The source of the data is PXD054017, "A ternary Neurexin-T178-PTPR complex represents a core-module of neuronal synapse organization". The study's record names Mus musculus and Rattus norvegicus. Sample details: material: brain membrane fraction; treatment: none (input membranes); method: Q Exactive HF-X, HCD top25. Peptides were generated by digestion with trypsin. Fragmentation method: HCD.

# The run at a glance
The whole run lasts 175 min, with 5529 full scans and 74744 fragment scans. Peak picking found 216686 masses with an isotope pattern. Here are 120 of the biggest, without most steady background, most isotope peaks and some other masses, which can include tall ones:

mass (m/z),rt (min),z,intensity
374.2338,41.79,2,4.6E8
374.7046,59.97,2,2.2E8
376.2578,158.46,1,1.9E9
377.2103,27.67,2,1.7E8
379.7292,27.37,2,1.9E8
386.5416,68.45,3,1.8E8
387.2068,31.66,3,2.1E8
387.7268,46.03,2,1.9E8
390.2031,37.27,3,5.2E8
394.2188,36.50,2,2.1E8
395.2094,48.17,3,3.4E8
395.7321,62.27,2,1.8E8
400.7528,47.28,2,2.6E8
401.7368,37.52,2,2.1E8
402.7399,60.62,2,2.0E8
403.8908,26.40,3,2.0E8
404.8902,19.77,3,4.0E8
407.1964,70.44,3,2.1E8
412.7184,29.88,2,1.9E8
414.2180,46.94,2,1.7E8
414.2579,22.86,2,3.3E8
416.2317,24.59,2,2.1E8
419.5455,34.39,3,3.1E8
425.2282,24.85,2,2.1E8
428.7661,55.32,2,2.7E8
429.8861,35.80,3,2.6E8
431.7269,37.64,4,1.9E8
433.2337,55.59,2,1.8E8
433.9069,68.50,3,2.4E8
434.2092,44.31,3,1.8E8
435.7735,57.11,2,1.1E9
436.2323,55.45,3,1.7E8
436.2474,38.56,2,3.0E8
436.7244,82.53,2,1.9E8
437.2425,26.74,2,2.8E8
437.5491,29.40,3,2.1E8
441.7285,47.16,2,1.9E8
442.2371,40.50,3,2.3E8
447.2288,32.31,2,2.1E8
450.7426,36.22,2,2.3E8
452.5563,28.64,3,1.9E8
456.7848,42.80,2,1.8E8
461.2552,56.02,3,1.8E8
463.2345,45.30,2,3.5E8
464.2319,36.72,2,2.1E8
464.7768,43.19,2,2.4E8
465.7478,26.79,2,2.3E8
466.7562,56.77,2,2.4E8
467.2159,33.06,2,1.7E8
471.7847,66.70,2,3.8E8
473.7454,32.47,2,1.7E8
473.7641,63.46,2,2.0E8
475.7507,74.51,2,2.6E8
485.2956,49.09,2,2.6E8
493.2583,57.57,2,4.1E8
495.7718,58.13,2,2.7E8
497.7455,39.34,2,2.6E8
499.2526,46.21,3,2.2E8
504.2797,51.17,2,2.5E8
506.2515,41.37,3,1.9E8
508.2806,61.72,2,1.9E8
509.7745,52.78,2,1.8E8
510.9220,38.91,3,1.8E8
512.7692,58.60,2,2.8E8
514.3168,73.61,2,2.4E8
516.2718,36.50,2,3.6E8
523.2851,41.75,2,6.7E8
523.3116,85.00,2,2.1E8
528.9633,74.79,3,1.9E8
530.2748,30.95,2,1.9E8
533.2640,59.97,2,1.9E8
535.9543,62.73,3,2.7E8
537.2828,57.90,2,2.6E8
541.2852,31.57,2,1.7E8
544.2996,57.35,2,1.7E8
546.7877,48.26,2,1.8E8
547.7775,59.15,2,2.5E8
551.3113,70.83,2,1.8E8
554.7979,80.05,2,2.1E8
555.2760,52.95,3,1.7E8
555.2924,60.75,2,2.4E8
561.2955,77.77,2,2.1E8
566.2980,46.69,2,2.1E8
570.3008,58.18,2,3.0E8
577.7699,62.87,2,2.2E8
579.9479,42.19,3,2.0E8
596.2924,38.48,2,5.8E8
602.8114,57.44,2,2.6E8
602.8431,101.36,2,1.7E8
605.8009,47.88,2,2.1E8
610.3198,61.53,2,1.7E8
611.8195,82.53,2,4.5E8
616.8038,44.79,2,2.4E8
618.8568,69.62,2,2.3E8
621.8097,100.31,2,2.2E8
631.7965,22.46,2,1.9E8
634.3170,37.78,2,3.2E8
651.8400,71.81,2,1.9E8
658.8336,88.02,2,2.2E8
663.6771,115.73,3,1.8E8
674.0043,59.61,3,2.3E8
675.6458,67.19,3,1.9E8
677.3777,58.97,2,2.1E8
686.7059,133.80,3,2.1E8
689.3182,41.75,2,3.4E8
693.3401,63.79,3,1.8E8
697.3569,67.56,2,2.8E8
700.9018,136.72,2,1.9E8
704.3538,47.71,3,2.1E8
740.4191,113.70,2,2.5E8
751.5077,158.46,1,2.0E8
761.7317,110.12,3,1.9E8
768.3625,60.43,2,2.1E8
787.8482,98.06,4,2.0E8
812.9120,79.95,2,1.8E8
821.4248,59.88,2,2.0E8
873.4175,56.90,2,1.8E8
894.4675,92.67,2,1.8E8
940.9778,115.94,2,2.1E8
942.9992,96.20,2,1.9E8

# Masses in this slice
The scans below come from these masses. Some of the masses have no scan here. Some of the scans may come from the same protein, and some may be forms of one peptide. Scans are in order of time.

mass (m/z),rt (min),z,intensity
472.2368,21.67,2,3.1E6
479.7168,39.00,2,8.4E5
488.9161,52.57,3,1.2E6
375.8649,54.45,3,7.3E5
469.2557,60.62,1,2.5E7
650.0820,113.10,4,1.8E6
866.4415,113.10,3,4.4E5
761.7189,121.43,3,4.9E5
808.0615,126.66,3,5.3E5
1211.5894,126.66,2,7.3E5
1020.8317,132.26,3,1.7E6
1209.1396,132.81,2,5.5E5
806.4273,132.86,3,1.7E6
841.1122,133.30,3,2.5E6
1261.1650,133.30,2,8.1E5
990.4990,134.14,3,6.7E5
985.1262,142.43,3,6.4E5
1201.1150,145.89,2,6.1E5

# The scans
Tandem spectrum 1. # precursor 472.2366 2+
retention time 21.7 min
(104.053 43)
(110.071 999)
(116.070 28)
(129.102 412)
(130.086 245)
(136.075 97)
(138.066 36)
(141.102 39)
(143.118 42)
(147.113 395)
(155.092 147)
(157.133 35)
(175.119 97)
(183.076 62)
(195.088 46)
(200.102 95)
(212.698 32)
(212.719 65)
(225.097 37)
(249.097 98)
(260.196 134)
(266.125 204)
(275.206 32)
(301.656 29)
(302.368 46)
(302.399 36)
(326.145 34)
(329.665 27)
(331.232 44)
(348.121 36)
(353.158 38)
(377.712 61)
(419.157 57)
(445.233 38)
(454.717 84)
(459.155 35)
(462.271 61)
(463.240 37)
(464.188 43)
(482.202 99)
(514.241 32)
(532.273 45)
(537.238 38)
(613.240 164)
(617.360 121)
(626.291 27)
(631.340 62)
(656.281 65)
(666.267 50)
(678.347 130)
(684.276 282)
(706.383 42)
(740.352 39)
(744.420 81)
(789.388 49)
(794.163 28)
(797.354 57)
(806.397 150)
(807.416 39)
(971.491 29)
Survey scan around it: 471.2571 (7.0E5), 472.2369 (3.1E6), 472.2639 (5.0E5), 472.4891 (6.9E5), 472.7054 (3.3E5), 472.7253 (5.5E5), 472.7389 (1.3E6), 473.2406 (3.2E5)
Explained peaks: 147.11 is y1 +K | 260.20 is y2 +L | 331.23 is y3 +A | 462.27 is y4 +M | 678.35 is y6 +SE | 806.40 is y7 +Q | 266.13 is b2 +HQ | 353.16 is b3 +S | 482.20 is b4 +E | 613.24 is b5 +M | 684.28 is b6 +A | 797.35 is b7 +L | 129.10 is y1-H2O | 130.09 is y1-NH3 | 789.39 is y7-NH3 | 249.10 is b2-NH3 | 464.19 is b4-H2O | 666.27 is b6-H2O | 656.28 is a6 | 463.24 is p-H2O²⁺ | 348.12 is int(SEM) | 419.16 is int(SEMA) | 104.05 is imm. M | 110.07 is imm. H
Proposed sequence: HQSEMALK (confident)
From: Dedicator of cytokinesis protein 9 (Dock9, Q8BIK4)

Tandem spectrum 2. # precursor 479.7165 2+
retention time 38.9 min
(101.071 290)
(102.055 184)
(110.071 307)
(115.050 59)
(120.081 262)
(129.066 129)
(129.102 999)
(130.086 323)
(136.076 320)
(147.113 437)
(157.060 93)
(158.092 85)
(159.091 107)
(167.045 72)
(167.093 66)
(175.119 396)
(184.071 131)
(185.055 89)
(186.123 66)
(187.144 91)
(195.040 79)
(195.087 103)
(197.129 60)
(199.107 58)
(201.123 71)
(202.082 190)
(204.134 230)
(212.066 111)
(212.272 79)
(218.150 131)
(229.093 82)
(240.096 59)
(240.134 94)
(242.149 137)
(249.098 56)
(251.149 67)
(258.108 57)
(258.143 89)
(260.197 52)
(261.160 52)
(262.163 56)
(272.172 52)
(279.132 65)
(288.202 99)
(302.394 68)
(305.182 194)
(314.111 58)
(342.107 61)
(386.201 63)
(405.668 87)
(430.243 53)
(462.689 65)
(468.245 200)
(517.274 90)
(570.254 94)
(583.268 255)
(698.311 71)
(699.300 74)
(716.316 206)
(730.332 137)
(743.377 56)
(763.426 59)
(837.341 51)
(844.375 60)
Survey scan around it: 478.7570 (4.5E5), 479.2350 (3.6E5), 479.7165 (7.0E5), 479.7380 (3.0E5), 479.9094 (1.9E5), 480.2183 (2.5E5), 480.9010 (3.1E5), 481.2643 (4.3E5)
Explained peaks: 147.11 is y1 +K | 204.13 is y2 +G | 305.18 is y3 +T | 468.25 is y4 +Y | 583.27 is y5 +D | 730.33 is y6 +F | 844.38 is y7 +N | 229.09 is b2 +NN | 129.10 is y1-H2O | 130.09 is y1-NH3 | 186.12 is y2-H2O | 212.07 is b2-NH3 | 120.08 is imm. F | 136.08 is imm. Y
Proposed sequence: NNFDYTGK (confident)
From: Dedicator of cytokinesis protein 9 (Dock9, Q8BIK4)

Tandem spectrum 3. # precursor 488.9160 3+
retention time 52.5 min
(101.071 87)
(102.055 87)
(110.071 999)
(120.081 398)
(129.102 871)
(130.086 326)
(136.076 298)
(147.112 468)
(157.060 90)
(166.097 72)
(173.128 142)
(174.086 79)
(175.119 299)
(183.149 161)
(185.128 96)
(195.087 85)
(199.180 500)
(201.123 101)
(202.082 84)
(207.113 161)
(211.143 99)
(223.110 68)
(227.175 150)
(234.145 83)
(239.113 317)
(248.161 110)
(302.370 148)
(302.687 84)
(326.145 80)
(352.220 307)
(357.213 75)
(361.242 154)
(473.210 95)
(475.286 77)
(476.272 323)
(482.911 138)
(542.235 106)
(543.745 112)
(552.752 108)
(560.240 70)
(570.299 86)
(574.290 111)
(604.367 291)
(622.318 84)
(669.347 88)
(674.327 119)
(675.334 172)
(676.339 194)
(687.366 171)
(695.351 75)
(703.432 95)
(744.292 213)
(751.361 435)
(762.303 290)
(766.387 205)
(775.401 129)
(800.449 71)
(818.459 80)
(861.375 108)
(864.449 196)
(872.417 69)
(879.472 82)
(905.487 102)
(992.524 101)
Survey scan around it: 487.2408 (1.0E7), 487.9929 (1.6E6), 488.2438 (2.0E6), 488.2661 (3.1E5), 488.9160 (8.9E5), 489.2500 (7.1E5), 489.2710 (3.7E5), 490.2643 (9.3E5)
Explained peaks: 147.11 is y1 +K | 248.16 is y2 +T | 361.24 is y3 +L | 476.27 is y4 +D | 604.37 is y5 +K | 302.69 is y5²⁺ | 703.43 is y6 +V | 352.22 is y6²⁺ | 818.46 is y7 +D | 905.49 is y8 +S | 992.52 is y9 +S | 570.30 is y10²⁺ +F | 239.11 is b2 +HT | 326.15 is b3 +S | 473.21 is b4 +F | 560.24 is b5 +S | 762.30 is b7 +SD | 861.38 is b8 +V | 552.75 is b10²⁺ +KD | 129.10 is y1-H2O | 130.09 is y1-NH3 | 800.45 is y7-H2O | 542.24 is b5-H2O | 744.29 is b7-H2O | 543.75 is b10-H2O²⁺ | 482.91 is p-H2O³⁺ | 357.21 is int(KDL) | 110.07 is imm. H | 120.08 is imm. F
Proposed sequence: HTSFSSDVKDLTK (confident)
From: Dedicator of cytokinesis protein 9 (Dock9, Q8BIK4)

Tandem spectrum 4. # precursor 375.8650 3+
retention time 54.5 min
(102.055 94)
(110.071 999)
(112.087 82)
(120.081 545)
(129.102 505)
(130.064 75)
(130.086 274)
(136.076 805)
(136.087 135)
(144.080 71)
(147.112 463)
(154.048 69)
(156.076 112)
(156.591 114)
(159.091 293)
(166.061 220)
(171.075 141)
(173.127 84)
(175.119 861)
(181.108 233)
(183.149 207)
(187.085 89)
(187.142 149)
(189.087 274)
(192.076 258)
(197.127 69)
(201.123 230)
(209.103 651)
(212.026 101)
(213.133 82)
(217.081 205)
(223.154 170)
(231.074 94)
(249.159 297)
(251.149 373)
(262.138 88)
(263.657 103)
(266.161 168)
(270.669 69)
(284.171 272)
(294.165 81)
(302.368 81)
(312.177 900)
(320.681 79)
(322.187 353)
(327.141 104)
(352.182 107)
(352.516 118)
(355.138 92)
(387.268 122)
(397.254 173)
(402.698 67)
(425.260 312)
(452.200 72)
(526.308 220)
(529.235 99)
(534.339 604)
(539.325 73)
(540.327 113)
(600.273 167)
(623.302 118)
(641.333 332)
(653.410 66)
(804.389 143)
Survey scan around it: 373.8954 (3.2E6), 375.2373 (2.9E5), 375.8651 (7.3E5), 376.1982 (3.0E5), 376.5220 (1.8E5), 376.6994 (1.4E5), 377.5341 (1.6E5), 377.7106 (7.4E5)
Explained peaks: 175.12 is y1 +R | 312.18 is y2 +H | 156.59 is y2²⁺ | 425.26 is y3 +L | 213.13 is y3²⁺ | 526.31 is y4 +T | 263.66 is y4²⁺ | 641.33 is y5 +D | 804.39 is y6 +Y | 402.70 is y6²⁺ | 352.18 is y8³⁺ +HL | 209.10 is b2 +AH | 322.19 is b3 +L | 600.27 is b5 +YD | 294.17 is y2-H2O | 181.11 is a2 | 189.09 is int(DT-CO) | 217.08 is int(DT) | 223.15 is int(HL-CO) | 251.15 is int(HL) | 529.24 is int(HLYD) | 110.07 is imm. H | 112.09 is imm. R-NH3 | 136.08 is imm. Y | 352.52 is y8³⁺ isotope
Proposed sequence: AHLYDTLHR (confident)
From: Dedicator of cytokinesis protein 9 (Dock9, Q8BIK4)

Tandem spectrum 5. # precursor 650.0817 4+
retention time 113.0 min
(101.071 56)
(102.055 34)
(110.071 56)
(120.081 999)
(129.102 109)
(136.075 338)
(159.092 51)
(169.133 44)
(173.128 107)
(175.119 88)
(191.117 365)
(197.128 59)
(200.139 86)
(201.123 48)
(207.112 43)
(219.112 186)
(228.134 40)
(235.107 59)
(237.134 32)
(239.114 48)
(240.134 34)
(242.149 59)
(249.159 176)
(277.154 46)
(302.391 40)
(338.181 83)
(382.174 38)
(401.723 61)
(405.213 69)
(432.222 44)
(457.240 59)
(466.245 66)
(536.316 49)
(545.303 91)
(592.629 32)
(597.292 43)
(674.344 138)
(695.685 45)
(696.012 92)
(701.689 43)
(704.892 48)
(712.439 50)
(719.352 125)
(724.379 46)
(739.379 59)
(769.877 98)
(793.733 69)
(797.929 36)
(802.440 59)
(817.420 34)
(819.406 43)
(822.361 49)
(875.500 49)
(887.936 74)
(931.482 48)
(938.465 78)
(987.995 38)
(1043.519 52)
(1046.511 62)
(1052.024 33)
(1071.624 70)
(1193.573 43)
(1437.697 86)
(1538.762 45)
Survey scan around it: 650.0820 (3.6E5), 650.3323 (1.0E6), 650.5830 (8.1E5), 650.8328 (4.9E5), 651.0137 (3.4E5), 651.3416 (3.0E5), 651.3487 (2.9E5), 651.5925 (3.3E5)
Explained peaks: 175.12 is y1 +R | 432.22 is y3 +QE | 545.30 is y4 +L | 674.34 is y5 +E | 802.44 is y6 +K | 401.72 is y6²⁺ | 931.48 is y7 +E | 466.25 is y7²⁺ | 1046.51 is y8 +D | 1193.57 is y9 +F | 597.29 is y9²⁺ | 1437.70 is y11 +PF | 719.35 is y11²⁺ | 1538.76 is y12 +T | 769.88 is y12²⁺ | 819.41 is y13²⁺ +V | 887.94 is y14²⁺ +H | 938.47 is y15²⁺ +T | 988.00 is y16²⁺ +V | 1052.02 is y17²⁺ +Q | 701.69 is y17³⁺ | 739.38 is y18³⁺ +I | 793.73 is y19³⁺ +Y | 817.42 is y20³⁺ +A | 219.11 is b2 +FA | 382.17 is b3 +Y | 457.24 is y7-H2O²⁺ | 1043.52 is y17-NH3²⁺ | 191.12 is a2 | 173.13 is int(VT-CO) | 200.14 is int(QV-CO) | 201.12 is int(VT) | 207.11 is int(AY-CO) | 228.13 is int(QV) | 235.11 is int(AY) | 237.13 is int(HV) | 239.11 is int(TH) | 242.15 is int(IQ) | 249.16 is int(YI-CO) | 277.15 is int(YI) | 338.18 is int(VTH) | 405.21 is int(YIQ) | 101.07 is imm. Q | 102.06 is imm. E | 110.07 is imm. H | 120.08 is imm. F | 136.08 is imm. Y
Proposed sequence: FAYIQVTHVTPFFDEKELQER (confident)
From: Dedicator of cytokinesis protein 9 (Dock9, Q8BIK4)

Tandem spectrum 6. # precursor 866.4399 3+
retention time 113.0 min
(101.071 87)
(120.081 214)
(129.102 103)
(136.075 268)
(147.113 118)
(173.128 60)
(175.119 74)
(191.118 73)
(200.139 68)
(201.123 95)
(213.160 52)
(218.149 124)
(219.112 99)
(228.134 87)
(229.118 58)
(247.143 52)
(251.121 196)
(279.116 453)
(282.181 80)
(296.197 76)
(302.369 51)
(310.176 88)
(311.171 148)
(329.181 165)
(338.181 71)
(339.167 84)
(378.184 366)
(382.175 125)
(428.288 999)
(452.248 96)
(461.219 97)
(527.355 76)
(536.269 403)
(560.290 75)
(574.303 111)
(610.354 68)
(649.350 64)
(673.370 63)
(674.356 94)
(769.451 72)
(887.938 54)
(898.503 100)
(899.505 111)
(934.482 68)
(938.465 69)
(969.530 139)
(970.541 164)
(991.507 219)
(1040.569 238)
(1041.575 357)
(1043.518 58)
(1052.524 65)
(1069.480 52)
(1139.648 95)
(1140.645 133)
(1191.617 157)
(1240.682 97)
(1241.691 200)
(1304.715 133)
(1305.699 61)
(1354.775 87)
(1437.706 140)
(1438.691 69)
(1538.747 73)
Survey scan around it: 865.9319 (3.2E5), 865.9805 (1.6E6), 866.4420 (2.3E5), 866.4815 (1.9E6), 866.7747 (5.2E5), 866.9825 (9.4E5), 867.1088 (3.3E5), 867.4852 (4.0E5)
The same neutral mass as scan 5, at another charge and at about the same time. Shared peaks include that scan's b2, b3, y1, y5, y11, y12, y14²⁺ and y15²⁺.
Explained peaks: 175.12 is y1 +R | 674.36 is y5 | 1437.71 is y11 | 1538.75 is y12 +T | 887.94 is y14²⁺ +HV | 938.47 is y15²⁺ +T | 219.11 is b2 +FA | 382.18 is b3 +Y | 1043.52 is y17-NH3²⁺ | 191.12 is a2 | 311.17 is int(QVT-H2O) | 329.18 is int(QVT) | 338.18 is int(VTH) | 101.07 is imm. Q | 120.08 is imm. F | 136.08 is imm. Y | 1438.69 is y11 isotope
Proposed sequence: FAYIQVTHVTPFFDEKELQER (probable)
From: Dedicator of cytokinesis protein 9 (Dock9, Q8BIK4)
Probable second peptide in the scan: MFVLTVAAENQVPLAK [z=2] - 147.11 is y1 | 218.15 is y2 | 279.12 is b2 | 378.18 is b3 | 428.29 is y4 | 527.36 is y5 | 769.45 is y7 | 898.50 is y8 | 969.53 is y9 | 1040.57 is y10 | 1139.65 is y11 | 1240.68 is y12

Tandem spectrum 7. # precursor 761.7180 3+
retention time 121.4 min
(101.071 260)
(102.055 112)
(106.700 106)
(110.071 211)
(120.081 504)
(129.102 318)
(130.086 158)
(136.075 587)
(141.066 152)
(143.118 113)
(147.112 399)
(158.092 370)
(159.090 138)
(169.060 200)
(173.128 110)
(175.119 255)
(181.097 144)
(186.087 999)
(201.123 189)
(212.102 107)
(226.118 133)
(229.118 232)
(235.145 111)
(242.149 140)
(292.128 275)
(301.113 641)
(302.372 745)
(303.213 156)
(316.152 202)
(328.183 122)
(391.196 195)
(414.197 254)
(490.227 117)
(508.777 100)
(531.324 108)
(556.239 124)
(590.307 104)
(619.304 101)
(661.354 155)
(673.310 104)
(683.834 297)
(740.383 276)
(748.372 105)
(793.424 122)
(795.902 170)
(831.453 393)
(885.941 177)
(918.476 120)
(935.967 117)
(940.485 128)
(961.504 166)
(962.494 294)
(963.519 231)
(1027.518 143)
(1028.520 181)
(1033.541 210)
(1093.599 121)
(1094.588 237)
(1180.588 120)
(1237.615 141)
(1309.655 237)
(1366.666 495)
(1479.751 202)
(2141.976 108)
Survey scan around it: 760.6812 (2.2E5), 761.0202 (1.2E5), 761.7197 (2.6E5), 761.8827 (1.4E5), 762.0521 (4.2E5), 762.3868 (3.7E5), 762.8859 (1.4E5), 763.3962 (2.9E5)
Explained peaks: 147.11 is y1 +K | 303.21 is y2 +R | 531.32 is y4 +LD | 793.42 is y6 +FD | 940.49 is y7 +F | 1027.52 is y8 +S | 1309.66 is y11 +PNA | 1366.67 is y12 +G | 683.83 is y12²⁺ | 1479.75 is y13 +L | 740.38 is y13²⁺ | 885.94 is y15²⁺ +YQ | 186.09 is b2 +NA | 301.11 is b3 +D | 414.20 is b4 +I | 129.10 is y1-H2O | 130.09 is y1-NH3 | 795.90 is y14-NH3²⁺ | 169.06 is b2-NH3 | 158.09 is a2 | 201.12 is int(DI-CO) | 212.10 is int(PN) | 229.12 is int(DI) | 242.15 is int(QL) | 292.13 is int(YQ) | 328.18 is int(DIV) | 391.20 is int(VYQ) | 101.07 is imm. Q | 120.08 is imm. F | 136.08 is imm. Y | 1028.52 is y8 isotope
Proposed sequence: NADIVYQLGPNASFFDLDRK (confident)
From: Protocadherin 9 (Pcdh9, F8VPK8)

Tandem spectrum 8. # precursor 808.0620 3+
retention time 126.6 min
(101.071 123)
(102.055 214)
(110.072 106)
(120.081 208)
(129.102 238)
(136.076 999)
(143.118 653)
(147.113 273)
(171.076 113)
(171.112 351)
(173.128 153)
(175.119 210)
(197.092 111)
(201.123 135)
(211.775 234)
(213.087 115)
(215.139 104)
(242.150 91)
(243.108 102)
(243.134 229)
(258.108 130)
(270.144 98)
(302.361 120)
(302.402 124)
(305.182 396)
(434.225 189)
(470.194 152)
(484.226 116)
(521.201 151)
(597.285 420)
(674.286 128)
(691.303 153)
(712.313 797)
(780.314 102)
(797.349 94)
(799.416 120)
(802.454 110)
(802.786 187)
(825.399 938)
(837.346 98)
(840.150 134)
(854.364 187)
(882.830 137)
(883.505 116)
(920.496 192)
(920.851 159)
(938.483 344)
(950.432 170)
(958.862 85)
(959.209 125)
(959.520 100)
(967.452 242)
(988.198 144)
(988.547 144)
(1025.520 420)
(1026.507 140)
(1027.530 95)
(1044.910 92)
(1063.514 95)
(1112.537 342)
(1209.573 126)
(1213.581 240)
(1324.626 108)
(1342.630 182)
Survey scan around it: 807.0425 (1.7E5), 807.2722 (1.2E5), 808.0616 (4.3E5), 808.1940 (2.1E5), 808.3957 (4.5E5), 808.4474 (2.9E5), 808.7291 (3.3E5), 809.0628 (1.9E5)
Explained peaks: 147.11 is y1 +K | 305.18 is y3 +GT | 434.23 is y4 +E | 597.29 is y5 +Y | 712.31 is y6 +D | 825.40 is y7 +L | 938.48 is y8 +L | 1025.52 is y9 +S | 1112.54 is y10 +S | 1213.58 is y11 +T | 1342.63 is y12 +E | 171.11 is b2 +AV | 691.30 is b6 | 854.36 is b7 +Y | 967.45 is b8 +L | 1209.57 is b10 +LE | 129.10 is y1-H2O | 1324.63 is y12-H2O | 674.29 is b6-NH3 | 837.35 is b7-NH3 | 950.43 is b8-NH3 | 1063.51 is b9-NH3 | 143.12 is a2 | 173.13 is int(SL-CO) | 201.12 is int(SL) | 215.14 is int(LE-CO) | 243.11 is int(NQ) | 243.13 is int(LE) | 521.20 is int(YDNQ) | 101.07 is imm. Q | 102.06 is imm. E | 136.08 is imm. Y | 1026.51 is y9 isotope
Proposed sequence: AVYDNQYLLETSSLLDYEGTK (confident)
From: Protocadherin 9 (Pcdh9, F8VPK8)

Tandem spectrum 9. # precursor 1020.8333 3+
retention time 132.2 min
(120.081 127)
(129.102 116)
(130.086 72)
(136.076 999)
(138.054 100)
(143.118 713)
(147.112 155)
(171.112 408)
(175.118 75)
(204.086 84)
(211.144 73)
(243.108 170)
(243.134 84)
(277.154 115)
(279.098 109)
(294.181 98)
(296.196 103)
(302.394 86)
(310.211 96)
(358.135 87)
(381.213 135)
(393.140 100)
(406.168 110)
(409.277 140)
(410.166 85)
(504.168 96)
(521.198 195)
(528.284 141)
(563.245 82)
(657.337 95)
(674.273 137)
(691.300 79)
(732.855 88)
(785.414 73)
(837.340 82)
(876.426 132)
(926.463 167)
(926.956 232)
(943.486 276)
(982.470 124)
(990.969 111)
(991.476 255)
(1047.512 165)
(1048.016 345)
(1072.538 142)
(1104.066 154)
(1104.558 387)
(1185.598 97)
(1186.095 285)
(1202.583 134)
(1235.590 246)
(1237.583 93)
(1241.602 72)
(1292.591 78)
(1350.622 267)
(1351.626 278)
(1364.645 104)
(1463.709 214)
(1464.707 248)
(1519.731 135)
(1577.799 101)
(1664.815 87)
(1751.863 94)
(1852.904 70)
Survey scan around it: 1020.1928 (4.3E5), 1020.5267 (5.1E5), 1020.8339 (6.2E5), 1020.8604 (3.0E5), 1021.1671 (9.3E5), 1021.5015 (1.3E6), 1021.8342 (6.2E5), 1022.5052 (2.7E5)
Against scan 8, the neutral mass is about 638.31 Da heavier. Recurring here: that scan's b2, b6 and y1. Moved by the same mass: scan 8's y3 to 943.49 (y8 here), y4 to 1072.54 (y9 here), y5 to 1235.59 (y10 here), y6 to 1350.62 (y11 here), y7 to 1463.71 (y12 here).
Explained peaks: 147.11 is y1 +K | 294.18 is y2 +F | 381.21 is y3 +S | 528.28 is y4 +F | 657.34 is y5 +E | 785.41 is y6 +K | 943.49 is y8 +GT | 1072.54 is y9 +E | 1235.59 is y10 +Y | 1350.62 is y11 +D | 1463.71 is y12 +L | 926.46 is y16²⁺ | 990.97 is y17²⁺ +E | 1047.51 is y18²⁺ +L | 1104.07 is y19²⁺ +L | 1185.60 is y20²⁺ +Y | 171.11 is b2 +AV | 563.25 is b5 +YDN | 691.30 is b6 +Q | 1202.58 is b21²⁺ | 129.10 is y1-H2O | 130.09 is y1-NH3 | 277.15 is y2-NH3 | 982.47 is y17-NH3²⁺ | 674.27 is b6-NH3 | 837.34 is b7-NH3 | 1292.59 is b11-H2O | 143.12 is a2 | 243.11 is int(NQ) | 243.13 is int(LE) | 279.10 is int(YD) | 358.14 is int(DNQ) | 393.14 is int(YDN) | 406.17 is int(NQY) | 521.20 is int(YDNQ) | 120.08 is imm. F | 136.08 is imm. Y | 926.96 is y16²⁺ isotope | 991.48 is y17²⁺ isotope | 1048.02 is y18²⁺ isotope | 1104.56 is y19²⁺ isotope | 1351.63 is y11 isotope | 1464.71 is y12 isotope
Proposed sequence: AVYDNQYLLETSSLLDYEGTKEFSFK (confident)
From: Protocadherin 9 (Pcdh9, F8VPK8)

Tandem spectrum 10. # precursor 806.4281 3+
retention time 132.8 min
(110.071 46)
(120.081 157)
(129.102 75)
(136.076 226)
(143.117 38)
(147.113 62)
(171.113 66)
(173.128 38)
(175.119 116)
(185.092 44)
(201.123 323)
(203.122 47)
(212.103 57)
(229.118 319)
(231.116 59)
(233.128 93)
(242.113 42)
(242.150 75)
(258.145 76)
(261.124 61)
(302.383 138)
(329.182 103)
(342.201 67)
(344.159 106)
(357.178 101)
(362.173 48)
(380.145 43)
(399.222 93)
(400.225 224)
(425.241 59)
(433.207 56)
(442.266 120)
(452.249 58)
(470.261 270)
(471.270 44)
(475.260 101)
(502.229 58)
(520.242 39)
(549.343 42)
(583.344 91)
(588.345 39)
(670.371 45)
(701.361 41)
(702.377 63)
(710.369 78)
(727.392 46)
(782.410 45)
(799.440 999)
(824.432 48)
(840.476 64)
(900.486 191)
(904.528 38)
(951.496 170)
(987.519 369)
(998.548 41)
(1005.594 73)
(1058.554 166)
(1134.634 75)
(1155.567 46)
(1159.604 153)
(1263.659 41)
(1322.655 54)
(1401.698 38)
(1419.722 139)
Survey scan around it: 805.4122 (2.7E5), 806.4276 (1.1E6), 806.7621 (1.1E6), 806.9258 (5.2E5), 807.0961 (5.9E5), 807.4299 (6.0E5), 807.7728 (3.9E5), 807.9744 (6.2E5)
Explained peaks: 175.12 is y1 +R | 475.26 is y4 +NSV | 588.35 is y5 +I | 799.44 is y7 +PN | 400.23 is y7²⁺ | 900.49 is y8 +T | 987.52 is y9 +S | 1058.55 is y10 +A | 1159.60 is y11 +T | 1322.66 is y12 +Y | 1419.72 is y13 +P | 710.37 is y13²⁺ | 229.12 is b2 +DL | 342.20 is b3 +L | 399.22 is b4 +G | 470.26 is b5 +A | 583.34 is b6 +I | 670.37 is b7 +S | 727.39 is b8 +G | 840.48 is b9 +I | 998.55 is b11 +AS | 782.41 is y7-NH3 | 1401.70 is y13-H2O | 701.36 is y13-H2O²⁺ | 452.25 is b5-H2O | 201.12 is a2 | 442.27 is a5 | 143.12 is int(LG-CO) | 171.11 is int(LG) | 185.09 is int(SP) | 212.10 is int(PN) | 233.13 is int(PY-CO) | 242.15 is int(LGA) | 258.15 is int(ISG) | 261.12 is int(PY) | 329.18 is int(GAIS) | 344.16 is int(PYT-H2O) | 357.18 is int(ASTP) | 362.17 is int(PYT) | 433.21 is int(PYTA) | 520.24 is int(PYTAS) | 136.08 is imm. Y | 471.27 is b5 isotope
Proposed sequence: DLLGAISGIASPYTASTPNINSVR (confident)
From: Dedicator of cytokinesis protein 9 (Dock9, Q8BIK4)
Probable second peptide in the scan: ESYVETELIFALAK [z=2] - 147.11 is y1 | 380.15 is b3 | 549.34 is y5 | 1005.59 is y9 | 1134.63 is y10

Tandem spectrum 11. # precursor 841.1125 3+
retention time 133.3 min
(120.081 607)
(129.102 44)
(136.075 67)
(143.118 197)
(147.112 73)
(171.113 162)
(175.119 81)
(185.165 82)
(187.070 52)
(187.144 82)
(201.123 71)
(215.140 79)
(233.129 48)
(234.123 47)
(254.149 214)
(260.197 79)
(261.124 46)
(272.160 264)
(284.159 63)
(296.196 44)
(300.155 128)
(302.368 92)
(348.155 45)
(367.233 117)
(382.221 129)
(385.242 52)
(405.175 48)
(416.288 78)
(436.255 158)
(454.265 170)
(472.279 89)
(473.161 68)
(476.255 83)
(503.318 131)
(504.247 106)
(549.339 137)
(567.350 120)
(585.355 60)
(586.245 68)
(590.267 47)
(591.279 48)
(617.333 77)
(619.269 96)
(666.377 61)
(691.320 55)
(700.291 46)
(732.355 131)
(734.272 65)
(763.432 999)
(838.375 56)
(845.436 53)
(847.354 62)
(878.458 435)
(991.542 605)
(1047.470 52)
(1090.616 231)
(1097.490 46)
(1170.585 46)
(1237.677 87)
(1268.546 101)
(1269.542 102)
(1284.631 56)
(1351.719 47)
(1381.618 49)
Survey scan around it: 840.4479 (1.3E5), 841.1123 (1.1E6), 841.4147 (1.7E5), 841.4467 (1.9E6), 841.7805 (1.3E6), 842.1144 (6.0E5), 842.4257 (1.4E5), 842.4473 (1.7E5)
Explained peaks: 147.11 is y1 +K | 260.20 is y2 +I | 416.29 is y4 +GV | 503.32 is y5 +S | 666.38 is y6 +Y | 763.43 is y7 +P | 382.22 is y7²⁺ | 878.46 is y8 +D | 991.54 is y9 +L | 1090.62 is y10 +V | 1237.68 is y11 +F | 1351.72 is y12 +N | 171.11 is b2 +AV | 272.16 is b3 +T | 385.24 is b4 +L | 472.28 is b5 +S | 585.36 is b6 +I | 1170.59 is b11 | 1284.63 is b12 +N | 129.10 is y1-H2O | 254.15 is b3-H2O | 367.23 is b4-H2O | 454.27 is b5-H2O | 567.35 is b6-H2O | 143.12 is a2 | 187.14 is int(TL-CO) | 201.12 is int(VT) | 215.14 is int(TL) | 233.13 is int(PY-CO) | 261.12 is int(PY) | 348.16 is int(PYS) | 405.18 is int(PYSG) | 473.16 is int(NDNE) | 504.25 is int(PYSGV) | 617.33 is int(PYSGVI) | 120.08 is imm. F | 136.08 is imm. Y
Proposed sequence: AVTLSILNDNENFVLDPYSGVIK (confident)
From: Protocadherin 9 (Pcdh9, F8VPK8)

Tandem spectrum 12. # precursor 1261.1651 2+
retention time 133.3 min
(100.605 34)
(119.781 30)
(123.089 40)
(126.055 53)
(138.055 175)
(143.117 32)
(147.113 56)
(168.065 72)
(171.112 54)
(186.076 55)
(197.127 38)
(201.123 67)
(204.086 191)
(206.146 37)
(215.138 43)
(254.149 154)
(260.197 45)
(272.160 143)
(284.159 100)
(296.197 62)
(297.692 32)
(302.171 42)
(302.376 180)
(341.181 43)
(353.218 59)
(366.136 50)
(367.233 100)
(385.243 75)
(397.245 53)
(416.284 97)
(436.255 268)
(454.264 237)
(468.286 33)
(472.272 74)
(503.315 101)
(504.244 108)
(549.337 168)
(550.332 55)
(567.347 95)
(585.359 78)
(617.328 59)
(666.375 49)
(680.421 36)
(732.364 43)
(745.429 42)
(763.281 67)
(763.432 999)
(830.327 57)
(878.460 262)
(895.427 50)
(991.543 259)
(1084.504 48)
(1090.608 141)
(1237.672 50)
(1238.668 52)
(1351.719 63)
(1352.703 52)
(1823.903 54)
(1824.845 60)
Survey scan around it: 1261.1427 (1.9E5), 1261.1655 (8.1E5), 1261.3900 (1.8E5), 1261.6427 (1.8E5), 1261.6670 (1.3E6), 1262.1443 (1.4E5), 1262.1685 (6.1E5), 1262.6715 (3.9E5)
Same neutral mass as scan 11, in a different charge state and at about the same time. The peaks in common include scan 11's y5, y6, y7, y8, y9, y10, y11 and y12.
Explained peaks: 147.11 is y1 +K | 260.20 is y2 +I | 416.28 is y4 +GV | 503.32 is y5 +S | 666.38 is y6 +Y | 763.43 is y7 +P | 878.46 is y8 +D | 991.54 is y9 +L | 1090.61 is y10 +V | 1237.67 is y11 +F | 1351.72 is y12 +N | 171.11 is b2 +AV | 272.16 is b3 +T | 385.24 is b4 +L | 472.27 is b5 +S | 585.36 is b6 +I | 745.43 is y7-H2O | 732.36 is y13-NH3²⁺ | 254.15 is b3-H2O | 367.23 is b4-H2O | 454.26 is b5-H2O | 567.35 is b6-H2O | 143.12 is a2 | 197.13 is int(TL-H2O) | 201.12 is int(VT) | 215.14 is int(TL) | 284.16 is int(TLS-H2O) | 302.17 is int(TLS) | 504.24 is int(PYSGV) | 617.33 is int(PYSGVI) | 1238.67 is y11 isotope | 1352.70 is y12 isotope
Proposed sequence: AVTLSILNDNENFVLDPYSGVIK (confident)
From: Protocadherin 9 (Pcdh9, F8VPK8)

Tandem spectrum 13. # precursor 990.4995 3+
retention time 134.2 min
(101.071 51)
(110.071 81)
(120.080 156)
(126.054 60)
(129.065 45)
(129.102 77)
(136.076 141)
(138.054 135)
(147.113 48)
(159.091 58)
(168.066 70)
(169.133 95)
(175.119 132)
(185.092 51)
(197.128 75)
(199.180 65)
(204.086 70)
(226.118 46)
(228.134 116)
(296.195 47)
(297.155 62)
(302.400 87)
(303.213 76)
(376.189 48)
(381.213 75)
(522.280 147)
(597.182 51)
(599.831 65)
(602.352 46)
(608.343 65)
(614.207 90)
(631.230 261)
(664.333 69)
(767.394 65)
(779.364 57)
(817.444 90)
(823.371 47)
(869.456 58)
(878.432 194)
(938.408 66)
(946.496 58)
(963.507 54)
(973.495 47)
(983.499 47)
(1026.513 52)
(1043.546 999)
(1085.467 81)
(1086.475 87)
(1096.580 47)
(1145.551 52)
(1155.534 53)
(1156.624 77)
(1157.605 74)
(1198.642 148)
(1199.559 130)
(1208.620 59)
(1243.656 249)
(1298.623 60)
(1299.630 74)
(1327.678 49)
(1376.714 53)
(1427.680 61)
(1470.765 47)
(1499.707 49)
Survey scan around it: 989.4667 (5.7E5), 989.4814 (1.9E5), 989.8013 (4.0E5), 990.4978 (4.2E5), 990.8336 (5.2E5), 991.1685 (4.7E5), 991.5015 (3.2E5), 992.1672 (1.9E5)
Explained peaks: 175.12 is y1 +R | 376.19 is y3 +NS | 602.35 is y5 +LI | 817.44 is y7 +NT | 946.50 is y8 +E | 1043.55 is y9 +P | 522.28 is y9²⁺ | 1156.62 is y10 +I | 1243.66 is y11 +S | 1470.77 is y13 +NI | 1427.68 is y26²⁺ | 631.23 is b6 | 1499.71 is b14 | 1026.51 is y9-NH3 | 973.50 is y18-H2O²⁺ | 614.21 is b6-NH3 | 1085.47 is b10-H2O | 169.13 is int(PV-CO) | 185.09 is int(PS) | 197.13 is int(PV) | 228.13 is int(IN) | 381.21 is int(PSPV) | 608.34 is int(PSPVIN) | 120.08 is imm. F | 1086.48 is b10-H2O isotope
Proposed sequence: DTNDNAPMFPSPVINISIPENTLINSR (probable)
From: Protocadherin 9 (Pcdh9, F8VPK8)

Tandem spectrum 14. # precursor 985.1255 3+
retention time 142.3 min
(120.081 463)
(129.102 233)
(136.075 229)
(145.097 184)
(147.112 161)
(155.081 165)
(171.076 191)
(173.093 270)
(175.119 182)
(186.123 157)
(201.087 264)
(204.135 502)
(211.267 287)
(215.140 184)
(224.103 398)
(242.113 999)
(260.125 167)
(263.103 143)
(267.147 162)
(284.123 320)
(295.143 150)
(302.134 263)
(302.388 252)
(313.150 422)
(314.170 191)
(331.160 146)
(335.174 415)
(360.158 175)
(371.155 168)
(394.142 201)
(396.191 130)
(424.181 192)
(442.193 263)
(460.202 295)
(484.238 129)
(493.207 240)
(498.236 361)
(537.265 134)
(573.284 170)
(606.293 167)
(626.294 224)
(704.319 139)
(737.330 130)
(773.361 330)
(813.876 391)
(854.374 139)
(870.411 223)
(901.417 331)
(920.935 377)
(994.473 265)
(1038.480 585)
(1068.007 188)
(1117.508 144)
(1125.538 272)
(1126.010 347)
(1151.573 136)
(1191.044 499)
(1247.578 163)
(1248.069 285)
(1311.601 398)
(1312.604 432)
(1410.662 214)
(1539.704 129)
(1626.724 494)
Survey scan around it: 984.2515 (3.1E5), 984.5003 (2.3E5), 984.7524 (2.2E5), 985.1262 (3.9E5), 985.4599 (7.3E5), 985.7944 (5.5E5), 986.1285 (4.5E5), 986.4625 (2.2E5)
Explained peaks: 147.11 is y1 +K | 204.14 is y2 +G | 335.17 is y3 +M | 498.24 is y4 +Y | 626.29 is y5 +Q | 773.36 is y6 +F | 901.42 is y7 +Q | 1038.48 is y8 +H | 1151.57 is y9 +L | 1311.60 is y10 +C[+57.0215] | 1410.66 is y11 +V | 1539.70 is y12 +E | 1626.72 is y13 +S | 813.88 is y13²⁺ | 870.41 is y14²⁺ +I | 920.94 is y15²⁺ +T | 994.47 is y16²⁺ +F | 1068.01 is y17²⁺ +F | 1191.04 is y19²⁺ +MD | 1247.58 is y20²⁺ +L | 260.13 is b3 +AST | 331.16 is b4 +A | 460.20 is b5 +E | 573.28 is b6 +L | 704.32 is b7 +M | 129.10 is y1-H2O | 186.12 is y2-H2O | 242.11 is b3-H2O | 313.15 is b4-H2O | 442.19 is b5-H2O | 145.10 is int(TA-CO) | 155.08 is int(TA-H2O) | 173.09 is int(TA) | 201.09 is int(AE) | 215.14 is int(TI) | 263.10 is int(DF) | 267.15 is int(FF-CO) | 284.12 is int(TAE-H2O) | 295.14 is int(FF) | 302.13 is int(TAE) | 314.17 is int(AEL) | 360.16 is int(LMD) | 394.14 is int(MDF) | 396.19 is int(FFT) | 120.08 is imm. F | 136.08 is imm. Y | 1248.07 is y20²⁺ isotope | 1312.60 is y10 isotope
Proposed sequence: ASTAELMDFFTISEVC[+57.0215]LHQFQYMGK (confident)
From: Dedicator of cytokinesis protein 9 (Dock9, Q8BIK4)

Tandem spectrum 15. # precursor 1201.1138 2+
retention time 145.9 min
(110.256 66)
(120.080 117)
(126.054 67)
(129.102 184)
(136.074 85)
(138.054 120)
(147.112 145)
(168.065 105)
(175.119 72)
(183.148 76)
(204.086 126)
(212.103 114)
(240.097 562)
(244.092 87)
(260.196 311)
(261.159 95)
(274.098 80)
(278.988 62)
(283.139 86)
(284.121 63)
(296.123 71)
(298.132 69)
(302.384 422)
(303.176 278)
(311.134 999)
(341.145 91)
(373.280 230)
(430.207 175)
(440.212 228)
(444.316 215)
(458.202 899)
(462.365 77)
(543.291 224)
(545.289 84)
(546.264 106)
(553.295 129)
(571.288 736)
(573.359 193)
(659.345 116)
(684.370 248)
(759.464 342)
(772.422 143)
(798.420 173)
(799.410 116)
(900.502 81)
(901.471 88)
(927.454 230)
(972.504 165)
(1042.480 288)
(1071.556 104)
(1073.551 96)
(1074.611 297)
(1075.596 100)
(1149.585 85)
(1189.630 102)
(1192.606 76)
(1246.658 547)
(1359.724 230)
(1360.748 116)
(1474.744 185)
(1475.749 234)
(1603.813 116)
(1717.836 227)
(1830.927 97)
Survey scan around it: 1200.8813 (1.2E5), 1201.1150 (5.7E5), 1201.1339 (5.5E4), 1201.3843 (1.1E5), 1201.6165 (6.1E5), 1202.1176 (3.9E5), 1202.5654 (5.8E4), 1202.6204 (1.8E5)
Explained peaks: nothing assigned
Proposed sequence: unknown

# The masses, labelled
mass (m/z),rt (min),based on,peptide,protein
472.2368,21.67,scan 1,HQSEMALK,Dock9
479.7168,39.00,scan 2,NNFDYTGK,Dock9
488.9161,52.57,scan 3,HTSFSSDVKDLTK,Dock9
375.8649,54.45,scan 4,AHLYDTLHR,Dock9
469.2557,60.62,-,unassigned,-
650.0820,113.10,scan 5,FAYIQVTHVTPFFDEKELQER,Dock9
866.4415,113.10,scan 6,FAYIQVTHVTPFFDEKELQER,Dock9
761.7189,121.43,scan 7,NADIVYQLGPNASFFDLDRK,Pcdh9
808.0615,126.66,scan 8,AVYDNQYLLETSSLLDYEGTK,Pcdh9
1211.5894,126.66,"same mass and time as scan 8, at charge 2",AVYDNQYLLETSSLLDYEGTK,Pcdh9
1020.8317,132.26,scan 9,AVYDNQYLLETSSLLDYEGTKEFSFK,Pcdh9
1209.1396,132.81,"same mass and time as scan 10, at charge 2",DLLGAISGIASPYTASTPNINSVR,Dock9
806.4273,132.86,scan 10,DLLGAISGIASPYTASTPNINSVR,Dock9
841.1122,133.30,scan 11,AVTLSILNDNENFVLDPYSGVIK,Pcdh9
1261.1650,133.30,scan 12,AVTLSILNDNENFVLDPYSGVIK,Pcdh9
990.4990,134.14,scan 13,DTNDNAPMFPSPVINISIPENTLINSR,Pcdh9
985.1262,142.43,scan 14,ASTAELMDFFTISEVC[+57.0215]LHQFQYMGK,Dock9
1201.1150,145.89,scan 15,unassigned,-

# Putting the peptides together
- Scans 1, 2, 3, 4, 5, 6, 10 and 14: 7 peptides of Dedicator of cytokinesis protein 9 (Dock9, Q8BIK4). These scans cover residues 1234-1257, 1335-1359, 1452-1459, 1516-1523, 1571-1583, 1741-1749 and 1849-1869 of its 2055 residues.
- Scans 7, 8, 9, 11, 12 and 13: 5 peptides of Protocadherin 9 (Pcdh9, F8VPK8). These scans cover residues 134-160, 413-438, 501-520 and 606-628 of its 1237 residues.